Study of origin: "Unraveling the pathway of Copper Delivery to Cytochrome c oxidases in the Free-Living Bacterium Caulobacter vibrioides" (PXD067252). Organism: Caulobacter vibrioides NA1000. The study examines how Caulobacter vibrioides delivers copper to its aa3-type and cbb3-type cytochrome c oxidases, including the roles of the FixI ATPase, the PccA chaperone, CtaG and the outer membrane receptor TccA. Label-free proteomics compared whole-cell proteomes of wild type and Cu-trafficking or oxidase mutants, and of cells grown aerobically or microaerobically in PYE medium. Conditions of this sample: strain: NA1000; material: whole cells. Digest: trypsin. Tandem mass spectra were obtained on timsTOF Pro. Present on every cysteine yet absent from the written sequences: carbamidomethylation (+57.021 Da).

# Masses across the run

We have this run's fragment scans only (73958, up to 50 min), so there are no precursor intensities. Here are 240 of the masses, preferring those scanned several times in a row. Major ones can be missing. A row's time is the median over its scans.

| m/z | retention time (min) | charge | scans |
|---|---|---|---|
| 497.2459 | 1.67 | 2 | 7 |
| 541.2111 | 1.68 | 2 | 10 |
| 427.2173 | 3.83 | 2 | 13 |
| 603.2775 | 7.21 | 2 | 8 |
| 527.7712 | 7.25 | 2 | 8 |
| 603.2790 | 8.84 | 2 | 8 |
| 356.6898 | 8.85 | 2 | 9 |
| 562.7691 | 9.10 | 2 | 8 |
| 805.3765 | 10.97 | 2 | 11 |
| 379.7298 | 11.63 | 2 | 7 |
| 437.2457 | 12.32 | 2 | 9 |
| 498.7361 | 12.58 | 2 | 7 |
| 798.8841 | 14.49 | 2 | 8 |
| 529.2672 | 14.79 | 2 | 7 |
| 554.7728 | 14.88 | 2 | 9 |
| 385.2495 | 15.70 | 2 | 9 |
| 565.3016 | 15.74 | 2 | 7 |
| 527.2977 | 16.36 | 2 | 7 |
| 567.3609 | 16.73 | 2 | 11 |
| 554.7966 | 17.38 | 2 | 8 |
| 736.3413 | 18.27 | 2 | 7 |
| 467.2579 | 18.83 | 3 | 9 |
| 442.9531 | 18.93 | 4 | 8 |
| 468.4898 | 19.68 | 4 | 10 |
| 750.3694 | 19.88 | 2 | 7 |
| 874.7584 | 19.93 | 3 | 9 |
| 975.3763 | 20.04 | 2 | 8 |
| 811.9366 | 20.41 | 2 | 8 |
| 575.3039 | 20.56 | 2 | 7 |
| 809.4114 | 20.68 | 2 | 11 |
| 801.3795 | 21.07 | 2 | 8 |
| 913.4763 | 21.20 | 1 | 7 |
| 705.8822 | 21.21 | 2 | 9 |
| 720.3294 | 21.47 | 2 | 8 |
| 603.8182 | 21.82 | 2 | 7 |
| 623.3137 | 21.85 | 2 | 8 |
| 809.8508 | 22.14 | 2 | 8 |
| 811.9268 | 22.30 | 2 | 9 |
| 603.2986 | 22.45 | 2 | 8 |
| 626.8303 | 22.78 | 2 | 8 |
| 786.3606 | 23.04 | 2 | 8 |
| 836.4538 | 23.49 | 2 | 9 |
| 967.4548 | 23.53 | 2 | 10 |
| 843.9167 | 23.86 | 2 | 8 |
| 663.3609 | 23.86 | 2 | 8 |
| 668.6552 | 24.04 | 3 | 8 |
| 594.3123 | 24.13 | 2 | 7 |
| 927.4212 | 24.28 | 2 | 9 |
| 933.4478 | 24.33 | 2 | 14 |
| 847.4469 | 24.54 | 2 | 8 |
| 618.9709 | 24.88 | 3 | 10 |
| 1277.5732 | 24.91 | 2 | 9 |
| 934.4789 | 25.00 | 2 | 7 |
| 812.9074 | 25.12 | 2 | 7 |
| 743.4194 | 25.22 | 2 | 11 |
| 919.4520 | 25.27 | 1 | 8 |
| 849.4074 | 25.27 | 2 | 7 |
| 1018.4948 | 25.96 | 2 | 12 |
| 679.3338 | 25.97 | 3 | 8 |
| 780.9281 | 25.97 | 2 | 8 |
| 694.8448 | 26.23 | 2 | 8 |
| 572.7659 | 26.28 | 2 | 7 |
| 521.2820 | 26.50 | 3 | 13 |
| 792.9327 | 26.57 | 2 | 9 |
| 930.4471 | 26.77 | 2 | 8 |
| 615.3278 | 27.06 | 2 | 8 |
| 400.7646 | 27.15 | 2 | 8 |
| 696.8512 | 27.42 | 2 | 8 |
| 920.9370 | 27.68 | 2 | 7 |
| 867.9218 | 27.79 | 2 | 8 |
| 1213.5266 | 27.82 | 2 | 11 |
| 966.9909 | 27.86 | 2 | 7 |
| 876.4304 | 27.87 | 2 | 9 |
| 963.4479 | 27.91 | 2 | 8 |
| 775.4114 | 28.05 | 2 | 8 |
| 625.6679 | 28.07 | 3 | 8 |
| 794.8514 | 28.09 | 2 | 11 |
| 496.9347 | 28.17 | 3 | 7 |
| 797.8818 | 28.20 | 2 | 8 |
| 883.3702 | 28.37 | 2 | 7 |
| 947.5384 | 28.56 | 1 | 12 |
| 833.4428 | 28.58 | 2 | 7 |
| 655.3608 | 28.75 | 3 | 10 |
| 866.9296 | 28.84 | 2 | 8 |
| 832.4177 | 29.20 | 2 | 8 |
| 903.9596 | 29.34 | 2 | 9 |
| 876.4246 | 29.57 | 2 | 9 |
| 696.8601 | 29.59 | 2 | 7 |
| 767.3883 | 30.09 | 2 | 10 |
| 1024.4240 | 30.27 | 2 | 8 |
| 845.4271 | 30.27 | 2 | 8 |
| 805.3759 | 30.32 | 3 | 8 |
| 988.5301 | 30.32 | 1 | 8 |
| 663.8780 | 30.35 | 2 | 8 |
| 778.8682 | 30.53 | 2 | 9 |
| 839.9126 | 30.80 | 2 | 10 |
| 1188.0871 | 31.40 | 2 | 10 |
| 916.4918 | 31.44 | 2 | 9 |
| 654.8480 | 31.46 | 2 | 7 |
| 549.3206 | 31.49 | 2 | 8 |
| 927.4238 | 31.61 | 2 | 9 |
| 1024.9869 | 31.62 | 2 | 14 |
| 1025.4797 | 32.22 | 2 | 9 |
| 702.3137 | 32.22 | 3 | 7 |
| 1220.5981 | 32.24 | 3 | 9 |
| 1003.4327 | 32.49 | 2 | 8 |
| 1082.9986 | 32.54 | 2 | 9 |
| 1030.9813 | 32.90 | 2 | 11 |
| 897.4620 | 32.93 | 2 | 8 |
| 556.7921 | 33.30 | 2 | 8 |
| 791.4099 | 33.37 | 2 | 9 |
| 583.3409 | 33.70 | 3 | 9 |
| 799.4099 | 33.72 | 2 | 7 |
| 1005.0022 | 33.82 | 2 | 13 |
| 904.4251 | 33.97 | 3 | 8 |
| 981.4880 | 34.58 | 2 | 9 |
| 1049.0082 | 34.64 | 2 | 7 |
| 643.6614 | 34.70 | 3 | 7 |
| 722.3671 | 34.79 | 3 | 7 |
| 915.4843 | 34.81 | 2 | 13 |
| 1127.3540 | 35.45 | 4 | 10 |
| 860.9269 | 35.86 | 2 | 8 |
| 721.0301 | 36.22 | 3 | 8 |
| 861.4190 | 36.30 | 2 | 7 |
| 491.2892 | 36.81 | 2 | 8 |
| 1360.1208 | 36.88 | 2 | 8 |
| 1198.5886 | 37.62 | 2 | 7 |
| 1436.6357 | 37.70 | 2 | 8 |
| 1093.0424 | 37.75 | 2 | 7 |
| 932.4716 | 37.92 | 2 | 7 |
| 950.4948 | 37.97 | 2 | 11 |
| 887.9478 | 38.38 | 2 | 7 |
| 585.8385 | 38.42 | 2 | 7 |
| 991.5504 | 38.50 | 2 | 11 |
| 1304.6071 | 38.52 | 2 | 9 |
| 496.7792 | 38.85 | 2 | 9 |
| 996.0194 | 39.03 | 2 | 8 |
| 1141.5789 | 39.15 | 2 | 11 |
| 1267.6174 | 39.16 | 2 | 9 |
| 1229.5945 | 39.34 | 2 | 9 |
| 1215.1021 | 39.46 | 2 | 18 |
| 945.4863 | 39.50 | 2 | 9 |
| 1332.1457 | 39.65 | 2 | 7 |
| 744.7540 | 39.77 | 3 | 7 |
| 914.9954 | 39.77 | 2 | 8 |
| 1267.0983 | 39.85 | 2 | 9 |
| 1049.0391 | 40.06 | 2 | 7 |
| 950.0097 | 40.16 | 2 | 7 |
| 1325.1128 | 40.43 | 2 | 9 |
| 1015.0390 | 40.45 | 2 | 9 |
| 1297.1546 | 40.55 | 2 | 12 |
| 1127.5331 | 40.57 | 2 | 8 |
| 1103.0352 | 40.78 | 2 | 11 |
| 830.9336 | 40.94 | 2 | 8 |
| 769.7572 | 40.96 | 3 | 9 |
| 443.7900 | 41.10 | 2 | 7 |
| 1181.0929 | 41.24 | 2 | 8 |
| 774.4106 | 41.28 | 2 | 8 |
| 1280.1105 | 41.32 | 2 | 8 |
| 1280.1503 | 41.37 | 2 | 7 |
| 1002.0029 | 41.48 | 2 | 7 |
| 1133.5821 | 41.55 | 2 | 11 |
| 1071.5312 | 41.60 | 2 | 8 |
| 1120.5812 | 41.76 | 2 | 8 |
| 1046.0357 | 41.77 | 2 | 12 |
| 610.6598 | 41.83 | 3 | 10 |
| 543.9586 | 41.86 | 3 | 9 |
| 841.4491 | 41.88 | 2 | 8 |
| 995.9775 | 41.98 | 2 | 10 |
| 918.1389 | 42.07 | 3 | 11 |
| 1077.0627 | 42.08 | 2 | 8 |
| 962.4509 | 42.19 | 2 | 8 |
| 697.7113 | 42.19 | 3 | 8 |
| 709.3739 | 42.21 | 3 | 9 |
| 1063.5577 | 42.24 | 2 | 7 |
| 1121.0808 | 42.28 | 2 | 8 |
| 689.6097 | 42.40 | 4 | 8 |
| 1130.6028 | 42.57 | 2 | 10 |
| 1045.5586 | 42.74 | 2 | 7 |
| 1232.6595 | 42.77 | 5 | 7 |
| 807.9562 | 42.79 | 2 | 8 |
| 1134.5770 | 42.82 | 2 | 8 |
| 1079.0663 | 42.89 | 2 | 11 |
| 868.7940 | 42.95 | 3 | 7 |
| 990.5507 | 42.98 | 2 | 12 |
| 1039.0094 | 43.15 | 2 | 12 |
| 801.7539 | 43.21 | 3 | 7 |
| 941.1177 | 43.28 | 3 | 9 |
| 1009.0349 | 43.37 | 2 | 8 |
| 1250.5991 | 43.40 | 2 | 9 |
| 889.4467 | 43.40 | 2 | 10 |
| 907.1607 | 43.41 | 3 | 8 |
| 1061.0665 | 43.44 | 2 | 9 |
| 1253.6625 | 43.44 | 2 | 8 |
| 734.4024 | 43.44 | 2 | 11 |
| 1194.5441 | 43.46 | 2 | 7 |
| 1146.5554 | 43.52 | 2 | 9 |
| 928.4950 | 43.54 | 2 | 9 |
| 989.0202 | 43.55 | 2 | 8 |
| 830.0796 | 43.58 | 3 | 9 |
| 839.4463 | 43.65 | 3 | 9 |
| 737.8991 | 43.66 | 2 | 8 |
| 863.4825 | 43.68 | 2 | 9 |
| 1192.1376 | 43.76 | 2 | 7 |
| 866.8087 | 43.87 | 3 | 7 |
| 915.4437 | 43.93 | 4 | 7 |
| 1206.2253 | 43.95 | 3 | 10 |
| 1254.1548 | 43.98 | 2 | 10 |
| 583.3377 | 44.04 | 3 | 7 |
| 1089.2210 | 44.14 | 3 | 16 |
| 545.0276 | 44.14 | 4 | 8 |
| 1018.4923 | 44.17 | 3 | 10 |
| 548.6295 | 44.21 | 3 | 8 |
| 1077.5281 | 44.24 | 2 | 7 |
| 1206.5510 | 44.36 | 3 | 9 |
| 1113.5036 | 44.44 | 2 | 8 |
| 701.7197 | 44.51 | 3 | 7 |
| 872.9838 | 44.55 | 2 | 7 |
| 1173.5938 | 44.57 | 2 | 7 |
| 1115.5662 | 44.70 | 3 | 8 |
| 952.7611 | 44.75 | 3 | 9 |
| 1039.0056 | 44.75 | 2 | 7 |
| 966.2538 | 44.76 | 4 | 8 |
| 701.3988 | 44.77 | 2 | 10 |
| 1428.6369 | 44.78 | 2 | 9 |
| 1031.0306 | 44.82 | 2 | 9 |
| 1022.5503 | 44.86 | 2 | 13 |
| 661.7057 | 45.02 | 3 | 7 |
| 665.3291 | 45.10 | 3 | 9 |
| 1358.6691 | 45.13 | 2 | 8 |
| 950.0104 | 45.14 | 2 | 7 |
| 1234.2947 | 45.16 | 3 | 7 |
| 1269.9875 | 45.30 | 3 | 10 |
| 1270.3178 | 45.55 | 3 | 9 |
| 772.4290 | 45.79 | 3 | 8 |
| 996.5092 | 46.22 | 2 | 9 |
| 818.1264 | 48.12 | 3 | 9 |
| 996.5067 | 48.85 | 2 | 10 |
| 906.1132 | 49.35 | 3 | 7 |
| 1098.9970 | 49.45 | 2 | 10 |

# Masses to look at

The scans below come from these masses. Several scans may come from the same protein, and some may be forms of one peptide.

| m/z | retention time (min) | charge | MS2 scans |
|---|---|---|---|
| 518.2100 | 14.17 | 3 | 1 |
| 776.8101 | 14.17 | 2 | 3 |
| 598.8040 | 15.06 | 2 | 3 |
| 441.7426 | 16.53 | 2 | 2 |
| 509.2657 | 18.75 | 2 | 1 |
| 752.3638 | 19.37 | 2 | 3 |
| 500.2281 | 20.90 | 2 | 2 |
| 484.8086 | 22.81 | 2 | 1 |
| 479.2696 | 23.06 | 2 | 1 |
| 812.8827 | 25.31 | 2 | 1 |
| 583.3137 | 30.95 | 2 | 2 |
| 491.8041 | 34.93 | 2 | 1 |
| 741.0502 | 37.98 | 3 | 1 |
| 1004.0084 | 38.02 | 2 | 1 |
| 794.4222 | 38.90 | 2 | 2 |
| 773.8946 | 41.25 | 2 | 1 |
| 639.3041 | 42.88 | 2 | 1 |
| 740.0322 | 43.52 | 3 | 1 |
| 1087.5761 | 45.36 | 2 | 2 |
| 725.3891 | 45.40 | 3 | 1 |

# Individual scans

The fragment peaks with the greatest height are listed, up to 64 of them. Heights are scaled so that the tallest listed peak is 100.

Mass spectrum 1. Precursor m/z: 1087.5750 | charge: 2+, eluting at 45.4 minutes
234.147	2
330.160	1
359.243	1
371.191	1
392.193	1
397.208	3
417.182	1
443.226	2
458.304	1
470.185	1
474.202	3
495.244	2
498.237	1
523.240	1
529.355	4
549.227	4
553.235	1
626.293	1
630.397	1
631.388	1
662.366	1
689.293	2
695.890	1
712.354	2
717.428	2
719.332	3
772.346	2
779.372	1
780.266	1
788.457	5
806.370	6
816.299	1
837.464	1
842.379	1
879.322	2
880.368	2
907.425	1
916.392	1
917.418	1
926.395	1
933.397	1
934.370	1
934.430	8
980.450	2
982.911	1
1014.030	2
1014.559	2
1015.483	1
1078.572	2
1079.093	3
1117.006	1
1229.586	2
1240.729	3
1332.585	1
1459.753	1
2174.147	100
Fragment matches: 359.243 -> y3 +LAR | 458.304 -> y4 +V | 529.355 -> y5 +A | 630.397 -> y6 +T | 717.428 -> y7 +S | 788.457 -> y8 +A | 1240.729 -> y12 | 1014.030 -> y22++ | 549.227 -> b6 | 719.332 -> b8 +GL | 806.370 -> b9 +S | 934.430 -> b11 +GA | 474.202 -> b5-H2O | 1078.572 -> precursor-H2O++ | 2174.147 -> precursor
ID: FAGESGGLSGAPLLEASTAVLAR (99%)

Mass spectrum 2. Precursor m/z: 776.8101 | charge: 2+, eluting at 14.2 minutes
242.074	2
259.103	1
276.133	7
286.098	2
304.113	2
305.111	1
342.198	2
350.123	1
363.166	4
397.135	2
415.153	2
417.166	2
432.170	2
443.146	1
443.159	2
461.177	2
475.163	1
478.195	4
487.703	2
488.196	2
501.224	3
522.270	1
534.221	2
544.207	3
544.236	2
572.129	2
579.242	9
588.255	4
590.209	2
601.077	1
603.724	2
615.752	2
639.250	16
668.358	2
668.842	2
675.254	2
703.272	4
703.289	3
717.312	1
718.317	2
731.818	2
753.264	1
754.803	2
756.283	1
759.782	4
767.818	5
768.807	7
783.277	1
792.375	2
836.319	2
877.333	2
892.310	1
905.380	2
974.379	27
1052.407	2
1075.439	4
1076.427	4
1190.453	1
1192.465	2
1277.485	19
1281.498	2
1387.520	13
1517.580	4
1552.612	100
Fragment matches: 501.224 -> y4 | 588.255 -> y5 +S | 717.312 -> y6 +E | 877.333 -> y7 +C | 974.379 -> y8 +P | 487.703 -> y8++ | 1075.439 -> y9 +T | 1190.453 -> y10 +D | 1277.485 -> y11 +S | 639.250 -> y11++ | 703.272 -> y12++ +Q | 276.133 -> b2 +FQ | 363.166 -> b3 +S | 478.195 -> b4 +D | 579.242 -> b5 +T | 836.319 -> b7 +PC | 1052.407 -> b9 +ES | 675.254 -> b11++ +CH | 1387.520 -> y12-H2O | 259.103 -> b2-NH3 | 767.818 -> precursor-H2O++ | 1552.612 -> precursor | 304.113 -> int(SDT) | 432.170 -> int(QSDT)
ID: FQSDTPCESCHGK (99%)

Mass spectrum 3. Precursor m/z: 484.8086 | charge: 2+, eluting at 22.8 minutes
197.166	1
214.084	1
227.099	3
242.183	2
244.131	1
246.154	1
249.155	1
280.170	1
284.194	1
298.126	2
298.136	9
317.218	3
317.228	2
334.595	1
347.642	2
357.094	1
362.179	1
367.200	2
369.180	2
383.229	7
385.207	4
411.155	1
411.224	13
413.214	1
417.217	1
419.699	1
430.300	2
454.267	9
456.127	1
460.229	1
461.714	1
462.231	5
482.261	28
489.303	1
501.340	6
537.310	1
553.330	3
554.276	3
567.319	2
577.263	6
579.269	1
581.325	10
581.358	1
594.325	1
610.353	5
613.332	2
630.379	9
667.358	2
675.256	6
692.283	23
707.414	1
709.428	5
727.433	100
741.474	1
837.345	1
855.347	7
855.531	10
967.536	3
Fragment matches: 317.218 -> y3 +AVK | 430.300 -> y4 +L | 501.340 -> y5 +A | 630.379 -> y6 +E | 727.433 -> y7 +P | 855.531 -> y8 +K | 242.183 -> b2 +LK | 709.428 -> y7-H2O | 284.194 -> int(LAV) | 385.207 -> int(EALA) | 411.224 -> int(PEAL) | 482.261 -> int(PEALA) | 581.325 -> int(PEALAV)
ID: LKPEALAVK (99%)

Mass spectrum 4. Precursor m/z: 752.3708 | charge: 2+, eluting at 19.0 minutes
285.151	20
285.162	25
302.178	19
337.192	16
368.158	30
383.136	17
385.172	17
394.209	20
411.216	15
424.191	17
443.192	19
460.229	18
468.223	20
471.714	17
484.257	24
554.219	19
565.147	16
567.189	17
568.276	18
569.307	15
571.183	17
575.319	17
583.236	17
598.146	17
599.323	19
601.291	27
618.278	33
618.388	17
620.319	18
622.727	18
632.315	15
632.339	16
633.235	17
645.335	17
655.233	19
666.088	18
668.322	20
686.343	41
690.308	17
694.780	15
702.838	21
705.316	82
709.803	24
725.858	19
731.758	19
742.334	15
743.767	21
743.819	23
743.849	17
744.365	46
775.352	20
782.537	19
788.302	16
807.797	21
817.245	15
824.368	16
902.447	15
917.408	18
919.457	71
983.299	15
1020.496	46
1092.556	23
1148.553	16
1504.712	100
Fragment matches: 618.278 -> y6 | 705.316 -> y7 +S | 919.457 -> y9 +TL | 460.229 -> y9++ | 1020.496 -> y10 +T | 702.838 -> y14++ | 285.151 -> b3 +VGQ | 484.257 -> b5 +QA | 686.343 -> b7 +TT | 601.291 -> y12-H2O++ | 568.276 -> b6-NH3 | 743.849 -> precursor-NH3++
ID: VGQQATTLSGGEAQ[Deamidated]R (90%)

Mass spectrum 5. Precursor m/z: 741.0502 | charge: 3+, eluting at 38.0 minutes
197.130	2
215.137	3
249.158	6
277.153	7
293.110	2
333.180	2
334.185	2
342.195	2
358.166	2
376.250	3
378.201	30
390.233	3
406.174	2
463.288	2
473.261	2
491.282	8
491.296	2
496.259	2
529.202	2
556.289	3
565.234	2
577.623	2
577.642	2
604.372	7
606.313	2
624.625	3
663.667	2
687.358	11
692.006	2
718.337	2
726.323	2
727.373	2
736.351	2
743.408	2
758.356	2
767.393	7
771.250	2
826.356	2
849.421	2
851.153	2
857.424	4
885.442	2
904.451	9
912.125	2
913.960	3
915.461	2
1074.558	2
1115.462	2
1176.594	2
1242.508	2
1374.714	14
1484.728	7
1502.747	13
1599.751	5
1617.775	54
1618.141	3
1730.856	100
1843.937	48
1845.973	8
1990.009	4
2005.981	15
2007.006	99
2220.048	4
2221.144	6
Fragment matches: 376.250 -> y3 +TKK | 767.393 -> y6 +FED | 904.451 -> y7 +H | 1074.558 -> y9 +GL | 687.358 -> y12++ +PTT | 1502.747 -> y13 +E | 1617.775 -> y14 +D | 1843.937 -> y16 +IL | 2007.006 -> y17 +Y | 215.137 -> b2 +TL | 378.201 -> b3 +Y | 491.282 -> b4 +I | 604.372 -> b5 +L | 1730.856 -> b15 | 1484.728 -> y13-H2O | 1599.751 -> y14-H2O | 857.424 -> y15-NH3++ | 913.960 -> y16-NH3++ | 1990.009 -> y17-NH3 | 197.130 -> b2-H2O | 463.288 -> a4 | 2221.144 -> precursor | 249.158 -> int(LY-CO) | 277.153 -> int(LY) | 529.202 -> int(HFED)
ID: TLYILDEPTTGLHFEDTKK (99%)

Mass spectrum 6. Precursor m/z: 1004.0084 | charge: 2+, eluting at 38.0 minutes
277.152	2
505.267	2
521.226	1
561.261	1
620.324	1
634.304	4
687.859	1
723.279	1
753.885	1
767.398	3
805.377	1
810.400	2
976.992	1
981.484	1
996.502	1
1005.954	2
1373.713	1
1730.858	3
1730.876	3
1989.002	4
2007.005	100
Fragment matches: 620.324 -> y5 | 767.398 -> y6 +F | 1373.713 -> y12 | 1730.858 -> y15 +LDE | 277.152 -> b2 +YI | 505.267 -> b4 +LD | 634.304 -> b5 +E | 2007.005 -> precursor
ID: YILDEPTTGLHFEDTKK (90%)

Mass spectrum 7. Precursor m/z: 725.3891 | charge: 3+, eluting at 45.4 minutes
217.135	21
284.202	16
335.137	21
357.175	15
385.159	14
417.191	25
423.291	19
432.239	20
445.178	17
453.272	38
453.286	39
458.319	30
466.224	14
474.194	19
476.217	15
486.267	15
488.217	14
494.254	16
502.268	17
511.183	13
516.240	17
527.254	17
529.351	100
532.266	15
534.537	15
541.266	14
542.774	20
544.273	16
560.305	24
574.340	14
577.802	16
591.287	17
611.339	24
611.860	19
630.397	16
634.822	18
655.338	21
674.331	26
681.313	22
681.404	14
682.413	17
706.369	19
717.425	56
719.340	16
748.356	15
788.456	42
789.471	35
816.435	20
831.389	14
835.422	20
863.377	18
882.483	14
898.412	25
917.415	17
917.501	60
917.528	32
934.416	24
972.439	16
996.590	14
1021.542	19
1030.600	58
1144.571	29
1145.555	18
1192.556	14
Same neutral mass as scan 1, at another charge and at about the same time. Shared peaks include scan 1's b8, b11, y5, y6, y7 and y8.
Fragment matches: 529.351 -> y5 | 630.397 -> y6 +T | 717.425 -> y7 +S | 788.456 -> y8 +A | 917.501 -> y9 +E | 1030.600 -> y10 +L | 719.340 -> b8 | 863.377 -> b10 +SG | 934.416 -> b11 +A | 1144.571 -> b13 +PL | 611.860 -> y12-H2O++ | 474.194 -> b5-H2O | 453.272 -> int(PLLE) | 611.339 -> int(PLLEAS)
ID: FAGESGGLSGAPLLEASTAVLAR (90%)

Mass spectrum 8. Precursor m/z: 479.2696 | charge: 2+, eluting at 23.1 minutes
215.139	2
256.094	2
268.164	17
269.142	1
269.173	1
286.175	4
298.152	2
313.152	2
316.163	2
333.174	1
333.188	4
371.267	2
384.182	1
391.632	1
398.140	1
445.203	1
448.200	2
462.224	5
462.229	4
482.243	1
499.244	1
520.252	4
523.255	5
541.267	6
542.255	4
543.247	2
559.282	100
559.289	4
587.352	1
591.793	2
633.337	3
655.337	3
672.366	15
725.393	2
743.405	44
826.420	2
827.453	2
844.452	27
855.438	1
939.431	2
Fragment matches: 333.188 -> y3 +GTR | 462.229 -> y4 +E | 559.282 -> y5 +P | 672.366 -> y6 +L | 743.405 -> y7 +A | 844.452 -> y8 +T | 215.139 -> b2 +IT | 286.175 -> b3 +A | 316.163 -> y3-NH3 | 445.203 -> y4-NH3 | 541.267 -> y5-H2O | 542.255 -> y5-NH3 | 655.337 -> y6-NH3 | 725.393 -> y7-H2O | 268.164 -> b3-H2O
ID: ITALPEGTR (99%)

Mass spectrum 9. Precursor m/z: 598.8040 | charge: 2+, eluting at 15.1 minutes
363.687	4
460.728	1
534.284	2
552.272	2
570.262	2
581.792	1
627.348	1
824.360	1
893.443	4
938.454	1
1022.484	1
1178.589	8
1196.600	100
Fragment matches: 570.262 -> y4 | 363.687 -> y5++ +R | 534.284 -> y8++ +LLD | 627.348 -> b5 | 893.443 -> b7 +HE | 1022.484 -> b8 +E | 824.360 -> y6-NH3 | 1196.600 -> precursor
ID: ELLDRHEER (90%)

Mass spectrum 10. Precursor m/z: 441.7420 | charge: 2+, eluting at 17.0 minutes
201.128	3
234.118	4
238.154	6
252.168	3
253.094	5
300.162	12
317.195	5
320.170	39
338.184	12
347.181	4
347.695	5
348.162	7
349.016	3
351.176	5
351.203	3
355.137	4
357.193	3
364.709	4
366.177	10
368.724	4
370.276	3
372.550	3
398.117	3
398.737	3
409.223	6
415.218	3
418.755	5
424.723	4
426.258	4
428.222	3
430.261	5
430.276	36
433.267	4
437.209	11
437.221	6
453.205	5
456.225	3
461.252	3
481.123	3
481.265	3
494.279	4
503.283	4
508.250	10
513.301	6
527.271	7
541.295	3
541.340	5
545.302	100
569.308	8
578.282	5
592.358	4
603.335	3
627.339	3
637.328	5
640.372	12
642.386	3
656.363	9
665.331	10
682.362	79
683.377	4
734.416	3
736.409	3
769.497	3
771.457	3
Fragment matches: 317.195 -> y3 +AAR | 430.276 -> y4 +I | 545.302 -> y5 +D | 682.362 -> y6 +H | 338.184 -> b3 +SLH | 453.205 -> b4 +D | 637.328 -> b6 +IA | 300.162 -> y3-NH3 | 665.331 -> y6-NH3 | 320.170 -> b3-H2O | 253.094 -> int(HD) | 366.177 -> int(LHD)
ID: SLHDIAAR (98%)

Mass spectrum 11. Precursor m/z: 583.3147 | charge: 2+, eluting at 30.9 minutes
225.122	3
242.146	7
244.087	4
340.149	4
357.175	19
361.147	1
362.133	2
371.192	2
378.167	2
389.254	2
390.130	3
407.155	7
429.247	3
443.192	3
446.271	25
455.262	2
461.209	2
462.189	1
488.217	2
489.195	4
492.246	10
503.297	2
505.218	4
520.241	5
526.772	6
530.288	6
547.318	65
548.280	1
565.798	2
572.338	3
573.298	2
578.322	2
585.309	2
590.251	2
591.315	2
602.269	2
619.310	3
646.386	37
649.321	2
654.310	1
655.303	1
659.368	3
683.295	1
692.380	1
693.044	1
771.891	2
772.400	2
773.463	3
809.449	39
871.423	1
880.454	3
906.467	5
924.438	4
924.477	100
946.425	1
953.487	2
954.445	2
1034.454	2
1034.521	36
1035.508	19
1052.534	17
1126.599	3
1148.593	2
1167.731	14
Fragment matches: 389.254 -> y3 +LTR | 446.271 -> y4 +G | 547.318 -> y5 +T | 646.386 -> y6 +V | 809.449 -> y7 +Y | 924.477 -> y8 +D | 1052.534 -> y9 +Q | 526.772 -> y9++ | 242.146 -> b2 +IQ | 357.175 -> b3 +D | 520.241 -> b4 +Y | 619.310 -> b5 +V | 429.247 -> y4-NH3 | 530.288 -> y5-NH3 | 906.467 -> y8-H2O | 1034.521 -> y9-H2O | 1035.508 -> y9-NH3 | 225.122 -> b2-NH3 | 340.149 -> b3-NH3 | 492.246 -> a4 | 591.315 -> a5 | 378.167 -> int(DYV) | 407.155 -> int(QDY)
ID: IQDYVTGLTR (99%)

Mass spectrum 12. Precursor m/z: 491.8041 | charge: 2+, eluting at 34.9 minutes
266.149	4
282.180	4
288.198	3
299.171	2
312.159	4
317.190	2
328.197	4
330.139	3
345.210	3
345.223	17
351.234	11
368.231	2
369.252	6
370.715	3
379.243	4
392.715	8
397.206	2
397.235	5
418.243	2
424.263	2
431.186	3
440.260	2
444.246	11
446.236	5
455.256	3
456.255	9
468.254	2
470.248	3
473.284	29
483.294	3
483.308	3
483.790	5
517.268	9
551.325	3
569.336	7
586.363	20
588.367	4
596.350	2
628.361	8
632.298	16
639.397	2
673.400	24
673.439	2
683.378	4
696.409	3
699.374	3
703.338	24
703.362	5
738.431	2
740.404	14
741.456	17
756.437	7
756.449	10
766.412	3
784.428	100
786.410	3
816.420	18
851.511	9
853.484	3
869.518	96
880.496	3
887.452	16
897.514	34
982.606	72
Fragment matches: 288.198 -> y2 +LR | 345.223 -> y3 +G | 473.284 -> y4 +Q | 586.363 -> y5 +L | 673.400 -> y6 +S | 756.437 -> y7 +T[Dehydrated] | 869.518 -> y8 +L | 328.197 -> y3-NH3 | 456.255 -> y4-NH3 | 569.336 -> y5-NH3 | 738.431 -> y7-H2O | 851.511 -> y8-H2O | 483.294 -> precursor-NH3++ | 982.606 -> precursor | 299.171 -> int(LQG)
ID: LLT[Dehydrated]SLQGLR (90%)

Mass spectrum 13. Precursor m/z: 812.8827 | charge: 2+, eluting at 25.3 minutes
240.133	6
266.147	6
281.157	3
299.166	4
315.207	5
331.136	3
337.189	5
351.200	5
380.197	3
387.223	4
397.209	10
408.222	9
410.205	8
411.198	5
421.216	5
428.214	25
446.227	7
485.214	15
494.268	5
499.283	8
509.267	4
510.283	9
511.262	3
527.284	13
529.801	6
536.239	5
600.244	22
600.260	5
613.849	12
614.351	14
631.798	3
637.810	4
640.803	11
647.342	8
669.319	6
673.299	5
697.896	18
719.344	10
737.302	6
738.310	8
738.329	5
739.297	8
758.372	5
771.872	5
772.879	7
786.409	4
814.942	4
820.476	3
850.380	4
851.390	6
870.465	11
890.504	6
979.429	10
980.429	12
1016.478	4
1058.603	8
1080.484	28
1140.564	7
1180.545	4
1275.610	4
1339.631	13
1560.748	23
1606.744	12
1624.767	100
Fragment matches: 485.214 -> y3 +YM[Oxidation]R | 600.244 -> y4 +D | 737.302 -> y5 +H | 850.380 -> y6 +I | 979.429 -> y7 +E | 1080.484 -> y8 +T | 640.803 -> y10++ +TV | 669.319 -> y11++ +G | 446.227 -> b5 | 1140.564 -> b11 | 1016.478 -> y8-CH4SO | 631.798 -> y10-H2O++ | 428.214 -> b5-H2O | 527.284 -> b6-H2O | 870.465 -> b9-H2O | 1624.767 -> precursor | 380.197 -> int(EIH) | 980.429 -> y7 isotope
ID: STVGTVTEIHDYM[Oxidation]R (99%)

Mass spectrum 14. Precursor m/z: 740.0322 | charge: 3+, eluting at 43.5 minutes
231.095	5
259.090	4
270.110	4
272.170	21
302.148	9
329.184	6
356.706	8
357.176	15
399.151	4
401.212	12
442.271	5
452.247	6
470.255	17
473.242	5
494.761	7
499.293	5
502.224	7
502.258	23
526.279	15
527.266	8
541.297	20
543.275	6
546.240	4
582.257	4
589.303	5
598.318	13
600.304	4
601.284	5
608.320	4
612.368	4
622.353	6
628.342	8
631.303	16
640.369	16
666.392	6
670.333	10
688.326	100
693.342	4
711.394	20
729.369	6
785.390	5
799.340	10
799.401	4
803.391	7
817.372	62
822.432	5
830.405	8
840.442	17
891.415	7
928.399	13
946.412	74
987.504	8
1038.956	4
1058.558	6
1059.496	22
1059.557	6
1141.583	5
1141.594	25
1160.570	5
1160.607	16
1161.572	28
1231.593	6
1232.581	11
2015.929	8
Fragment matches: 272.170 -> y2 +PR | 401.212 -> y3 +E | 502.258 -> y4 +T | 631.303 -> y5 +E | 688.326 -> y6 +G | 817.372 -> y7 +E | 946.412 -> y8 +E | 1059.496 -> y9 +L | 1231.593 -> y11 +AT | 357.176 -> b4 | 470.255 -> b5 +L | 541.297 -> b6 +A | 640.369 -> b7 +V | 711.394 -> b8 +A | 840.442 -> b9 +E | 987.504 -> b10 +F | 1058.558 -> b11 +A | 928.399 -> y8-H2O | 830.405 -> y15-H2O++ | 2015.929 -> y19-H2O | 452.247 -> b5-H2O | 622.353 -> b7-H2O | 822.432 -> b9-H2O | 1141.594 -> b12-H2O | 612.368 -> a7 | 231.095 -> int(ET) | 259.090 -> int(EE) | 1059.557 -> b11 isotope
ID: LADGLAVAEFATLEEGETEPR (99%)

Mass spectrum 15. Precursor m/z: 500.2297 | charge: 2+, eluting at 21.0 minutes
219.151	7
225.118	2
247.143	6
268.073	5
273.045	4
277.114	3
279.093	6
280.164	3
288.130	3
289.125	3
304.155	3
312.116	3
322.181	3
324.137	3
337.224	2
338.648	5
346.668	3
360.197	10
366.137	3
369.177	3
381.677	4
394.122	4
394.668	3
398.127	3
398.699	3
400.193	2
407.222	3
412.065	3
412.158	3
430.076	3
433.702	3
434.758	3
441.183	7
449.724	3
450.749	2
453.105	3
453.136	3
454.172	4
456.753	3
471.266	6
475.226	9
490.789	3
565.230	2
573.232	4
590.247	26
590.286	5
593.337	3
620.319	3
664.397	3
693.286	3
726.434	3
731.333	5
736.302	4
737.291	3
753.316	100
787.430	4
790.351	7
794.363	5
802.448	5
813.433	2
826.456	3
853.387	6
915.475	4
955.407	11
Fragment matches: 360.197 -> y3 +NAR | 475.226 -> y4 +D | 590.247 -> y5 +D | 753.316 -> y6 +Y | 247.143 -> b2 +FV | 573.232 -> y5-NH3 | 736.302 -> b6-H2O | 737.291 -> b6-NH3 | 219.151 -> a2 | 394.122 -> int(YDD)
ID: FVYDDNAR (99%)

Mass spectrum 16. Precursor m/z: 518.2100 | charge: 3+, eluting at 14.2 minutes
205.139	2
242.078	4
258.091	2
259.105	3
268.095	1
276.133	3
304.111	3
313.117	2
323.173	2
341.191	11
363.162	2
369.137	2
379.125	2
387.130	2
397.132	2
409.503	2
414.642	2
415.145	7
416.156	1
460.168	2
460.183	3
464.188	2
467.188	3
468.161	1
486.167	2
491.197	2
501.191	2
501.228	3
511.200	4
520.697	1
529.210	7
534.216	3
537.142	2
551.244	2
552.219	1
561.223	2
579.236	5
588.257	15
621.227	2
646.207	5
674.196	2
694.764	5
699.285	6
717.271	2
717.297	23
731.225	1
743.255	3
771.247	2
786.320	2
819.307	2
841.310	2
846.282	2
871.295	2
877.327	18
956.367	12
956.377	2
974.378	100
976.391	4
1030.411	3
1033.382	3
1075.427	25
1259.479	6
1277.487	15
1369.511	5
The same neutral mass as scan 2, at another charge and at about the same time. Recurring here: that scan's b5, y4, y5, y6, y7, y8, y9 and y11.
Fragment matches: 341.191 -> y3 +HGK | 501.228 -> y4 +C | 588.257 -> y5 +S | 717.297 -> y6 +E | 877.327 -> y7 +C | 974.378 -> y8 +P | 1075.427 -> y9 +T | 1277.487 -> y11 +SD | 276.133 -> b2 +FQ | 363.162 -> b3 +S | 579.236 -> b5 +DT | 699.285 -> y6-H2O | 956.367 -> y8-H2O | 529.210 -> y9-H2O++ | 1259.479 -> y11-H2O | 259.105 -> b2-NH3 | 460.183 -> b4-H2O | 561.223 -> b5-H2O | 551.244 -> a5 | 258.091 -> int(PC) | 304.111 -> int(SDT) | 387.130 -> int(PCE) | 537.142 -> int(CESC) | 771.247 -> int(PCESCH)
ID: FQSDTPCESCHGK (99%)

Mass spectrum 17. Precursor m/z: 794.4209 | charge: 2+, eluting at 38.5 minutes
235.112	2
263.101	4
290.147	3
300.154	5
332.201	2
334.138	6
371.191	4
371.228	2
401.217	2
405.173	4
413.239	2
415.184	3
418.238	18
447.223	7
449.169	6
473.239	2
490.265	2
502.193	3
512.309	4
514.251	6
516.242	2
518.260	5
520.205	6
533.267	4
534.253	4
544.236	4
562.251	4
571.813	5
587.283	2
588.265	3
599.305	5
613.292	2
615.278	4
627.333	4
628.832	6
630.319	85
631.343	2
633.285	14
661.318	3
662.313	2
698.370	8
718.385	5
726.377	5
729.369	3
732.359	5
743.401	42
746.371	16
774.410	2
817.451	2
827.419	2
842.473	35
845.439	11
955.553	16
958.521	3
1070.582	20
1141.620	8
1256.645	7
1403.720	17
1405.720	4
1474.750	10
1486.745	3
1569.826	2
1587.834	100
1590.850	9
Fragment matches: 290.147 -> y2 +DR | 418.238 -> y3 +K | 533.267 -> y4 +D | 630.319 -> y5 +P | 743.401 -> y6 +I | 842.473 -> y7 +V | 955.553 -> y8 +L | 1070.582 -> y9 +D | 1141.620 -> y10 +A | 1256.645 -> y11 +D | 628.832 -> y11++ | 1403.720 -> y12 +F | 1474.750 -> y13 +A | 447.223 -> b4 | 518.260 -> b5 +A | 633.285 -> b6 +D | 746.371 -> b7 +L | 845.439 -> b8 +V | 958.521 -> b9 +I | 401.217 -> y3-NH3 | 516.242 -> y4-NH3 | 613.292 -> y5-NH3 | 726.377 -> y6-NH3 | 729.369 -> y13-NH3++ | 615.278 -> b6-H2O | 490.265 -> a5 | 1587.834 -> precursor | 263.101 -> int(FD) | 300.154 -> int(ADL) | 334.138 -> int(AFD) | 405.173 -> int(AFDA) | 415.184 -> int(DADL) | 449.169 -> int(FDAD)
ID: LAFDADLVIPDKDR (99%)

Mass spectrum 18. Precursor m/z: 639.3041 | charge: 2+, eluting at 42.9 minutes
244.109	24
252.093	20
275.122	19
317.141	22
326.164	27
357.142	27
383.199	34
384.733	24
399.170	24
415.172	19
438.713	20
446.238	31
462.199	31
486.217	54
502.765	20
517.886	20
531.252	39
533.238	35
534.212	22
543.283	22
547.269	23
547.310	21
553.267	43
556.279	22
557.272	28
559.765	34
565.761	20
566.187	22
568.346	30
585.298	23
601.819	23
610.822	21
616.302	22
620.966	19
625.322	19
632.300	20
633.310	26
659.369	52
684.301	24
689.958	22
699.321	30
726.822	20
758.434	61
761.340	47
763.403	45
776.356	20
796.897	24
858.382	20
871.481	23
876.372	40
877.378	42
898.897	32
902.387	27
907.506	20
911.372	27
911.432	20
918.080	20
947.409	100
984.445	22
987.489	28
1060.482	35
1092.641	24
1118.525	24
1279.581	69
Fragment matches: 462.199 -> b5 | 533.238 -> b6 +A | 632.300 -> b7 +V | 761.340 -> b8 +E | 876.372 -> b9 +D | 947.409 -> b10 +A | 1060.482 -> b11 +I | 877.378 -> b9 isotope
ID: ADGFAAVEDAIGAA (99%)

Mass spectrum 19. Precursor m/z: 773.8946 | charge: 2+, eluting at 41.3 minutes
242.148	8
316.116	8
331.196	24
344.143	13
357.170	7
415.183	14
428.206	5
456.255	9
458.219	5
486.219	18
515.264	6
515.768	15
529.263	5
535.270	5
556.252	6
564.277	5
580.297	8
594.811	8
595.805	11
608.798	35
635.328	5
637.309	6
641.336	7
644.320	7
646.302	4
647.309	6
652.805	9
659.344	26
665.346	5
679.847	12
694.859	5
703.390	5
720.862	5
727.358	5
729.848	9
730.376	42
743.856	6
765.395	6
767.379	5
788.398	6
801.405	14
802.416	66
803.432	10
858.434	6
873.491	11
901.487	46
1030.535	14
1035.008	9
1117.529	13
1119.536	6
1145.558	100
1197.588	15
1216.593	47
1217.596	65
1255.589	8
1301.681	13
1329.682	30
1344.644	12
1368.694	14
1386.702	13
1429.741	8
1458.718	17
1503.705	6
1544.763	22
Against scan 18, this peptide measures about 269.18 Da heavier. Shifted by that mass: scan 18's b6 to 802.416 (b8 here), b7 to 901.487 (b9 here), b8 to 1030.535 (b10 here), b9 to 1145.558 (b11 here), b10 to 1216.593 (b12 here).
Fragment matches: 331.196 -> y4 | 646.302 -> y7 +EDA | 456.255 -> b4 | 802.416 -> b8 | 901.487 -> b9 +V | 1030.535 -> b10 +E | 515.768 -> b10++ | 1145.558 -> b11 +D | 1216.593 -> b12 +A | 608.798 -> b12++ | 1329.682 -> b13 +I | 665.346 -> b13++ | 1386.702 -> b14 +G | 727.358 -> y8-H2O | 564.277 -> b11-H2O++ | 1368.694 -> b14-H2O | 720.862 -> b15-NH3++ | 873.491 -> a9 | 1301.681 -> a13 | 765.395 -> precursor-NH3++ | 242.148 -> int(AAV) | 344.143 -> int(VED) | 415.183 -> int(AVED) | 1217.596 -> b12 isotope
ID: LRADGFAAVEDAIGAA (99%)

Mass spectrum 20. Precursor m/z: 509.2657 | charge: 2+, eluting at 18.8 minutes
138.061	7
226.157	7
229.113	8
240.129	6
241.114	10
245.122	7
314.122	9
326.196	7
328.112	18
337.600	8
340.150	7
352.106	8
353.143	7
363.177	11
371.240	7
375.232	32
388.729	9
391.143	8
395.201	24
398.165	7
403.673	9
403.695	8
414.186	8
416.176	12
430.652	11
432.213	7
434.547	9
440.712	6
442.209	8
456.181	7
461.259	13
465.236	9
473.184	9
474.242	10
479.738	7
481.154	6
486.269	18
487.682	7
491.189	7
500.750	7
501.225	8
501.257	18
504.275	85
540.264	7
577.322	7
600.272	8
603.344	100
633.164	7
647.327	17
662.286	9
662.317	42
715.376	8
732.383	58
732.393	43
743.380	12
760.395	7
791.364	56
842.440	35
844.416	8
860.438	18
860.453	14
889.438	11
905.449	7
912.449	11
Fragment matches: 461.259 -> y3 +WQK | 647.327 -> y5 +AD | 760.395 -> y6 +I | 889.438 -> y7 +E | 371.240 -> b3 +KEI | 743.380 -> b6 +ADW | 241.114 -> b2-NH3 | 540.264 -> b5-NH3 | 500.750 -> precursor-NH3++
ID: KEIADWQK (90%)

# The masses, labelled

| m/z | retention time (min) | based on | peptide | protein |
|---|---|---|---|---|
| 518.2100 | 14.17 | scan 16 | FQSDTPCESCHGK | uvrA |
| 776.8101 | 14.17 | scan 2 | FQSDTPCESCHGK | uvrA |
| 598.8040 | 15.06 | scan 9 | ELLDRHEER | uvrA |
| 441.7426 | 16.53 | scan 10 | SLHDIAAR | Dihydroorotate dehydrogenase (quinone) (A0A0H3C744) |
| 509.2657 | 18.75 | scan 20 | KEIADWQK | uvrA |
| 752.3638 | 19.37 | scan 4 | VGQQATTLSGGEAQ[Deamidated]R | uvrA |
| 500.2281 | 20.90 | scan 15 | FVYDDNAR | uvrA |
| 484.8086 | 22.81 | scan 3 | LKPEALAVK | uvrA |
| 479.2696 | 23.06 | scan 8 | ITALPEGTR | uvrA |
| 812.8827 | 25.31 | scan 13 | STVGTVTEIHDYM[Oxidation]R | uvrA |
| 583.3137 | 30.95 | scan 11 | IQDYVTGLTR | Dihydroorotate dehydrogenase (quinone) (A0A0H3C744) |
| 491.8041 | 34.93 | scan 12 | LLT[Dehydrated]SLQGLR | uvrA |
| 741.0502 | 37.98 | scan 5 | TLYILDEPTTGLHFEDTKK | uvrA |
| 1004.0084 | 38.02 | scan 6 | YILDEPTTGLHFEDTKK | uvrA |
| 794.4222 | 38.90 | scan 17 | LAFDADLVIPDKDR | uvrA |
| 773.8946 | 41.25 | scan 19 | LRADGFAAVEDAIGAA | Dihydroorotate dehydrogenase (quinone) (A0A0H3C744) |
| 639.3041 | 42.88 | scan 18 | ADGFAAVEDAIGAA | Dihydroorotate dehydrogenase (quinone) (A0A0H3C744) |
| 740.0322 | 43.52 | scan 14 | LADGLAVAEFATLEEGETEPR | uvrA |
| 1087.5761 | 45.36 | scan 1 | FAGESGGLSGAPLLEASTAVLAR | Dihydroorotate dehydrogenase (quinone) (A0A0H3C744) |
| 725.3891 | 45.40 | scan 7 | FAGESGGLSGAPLLEASTAVLAR | Dihydroorotate dehydrogenase (quinone) (A0A0H3C744) |

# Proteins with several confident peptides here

- Scans 1, 7, 10, 11, 18 and 19: 5 peptides of Dihydroorotate dehydrogenase (quinone) (CCNA_00562, A0A0H3C744). These scans cover residues 2-9, 149-158, 256-278 and 337-352 of its 352 residues.
- Scans 2, 3, 4, 5, 6, 8, 9, 12, 13, 14, 15, 16, 17 and 20: 13 peptides of UvrABC system protein A (uvrA, A0A0H3CB72). These scans cover residues 100-113, 143-151, 168-175, 231-251, 295-308, 367-374, 408-420, 422-430, 537-545, 832-846, 861-879 and 947-955 of its 968 residues.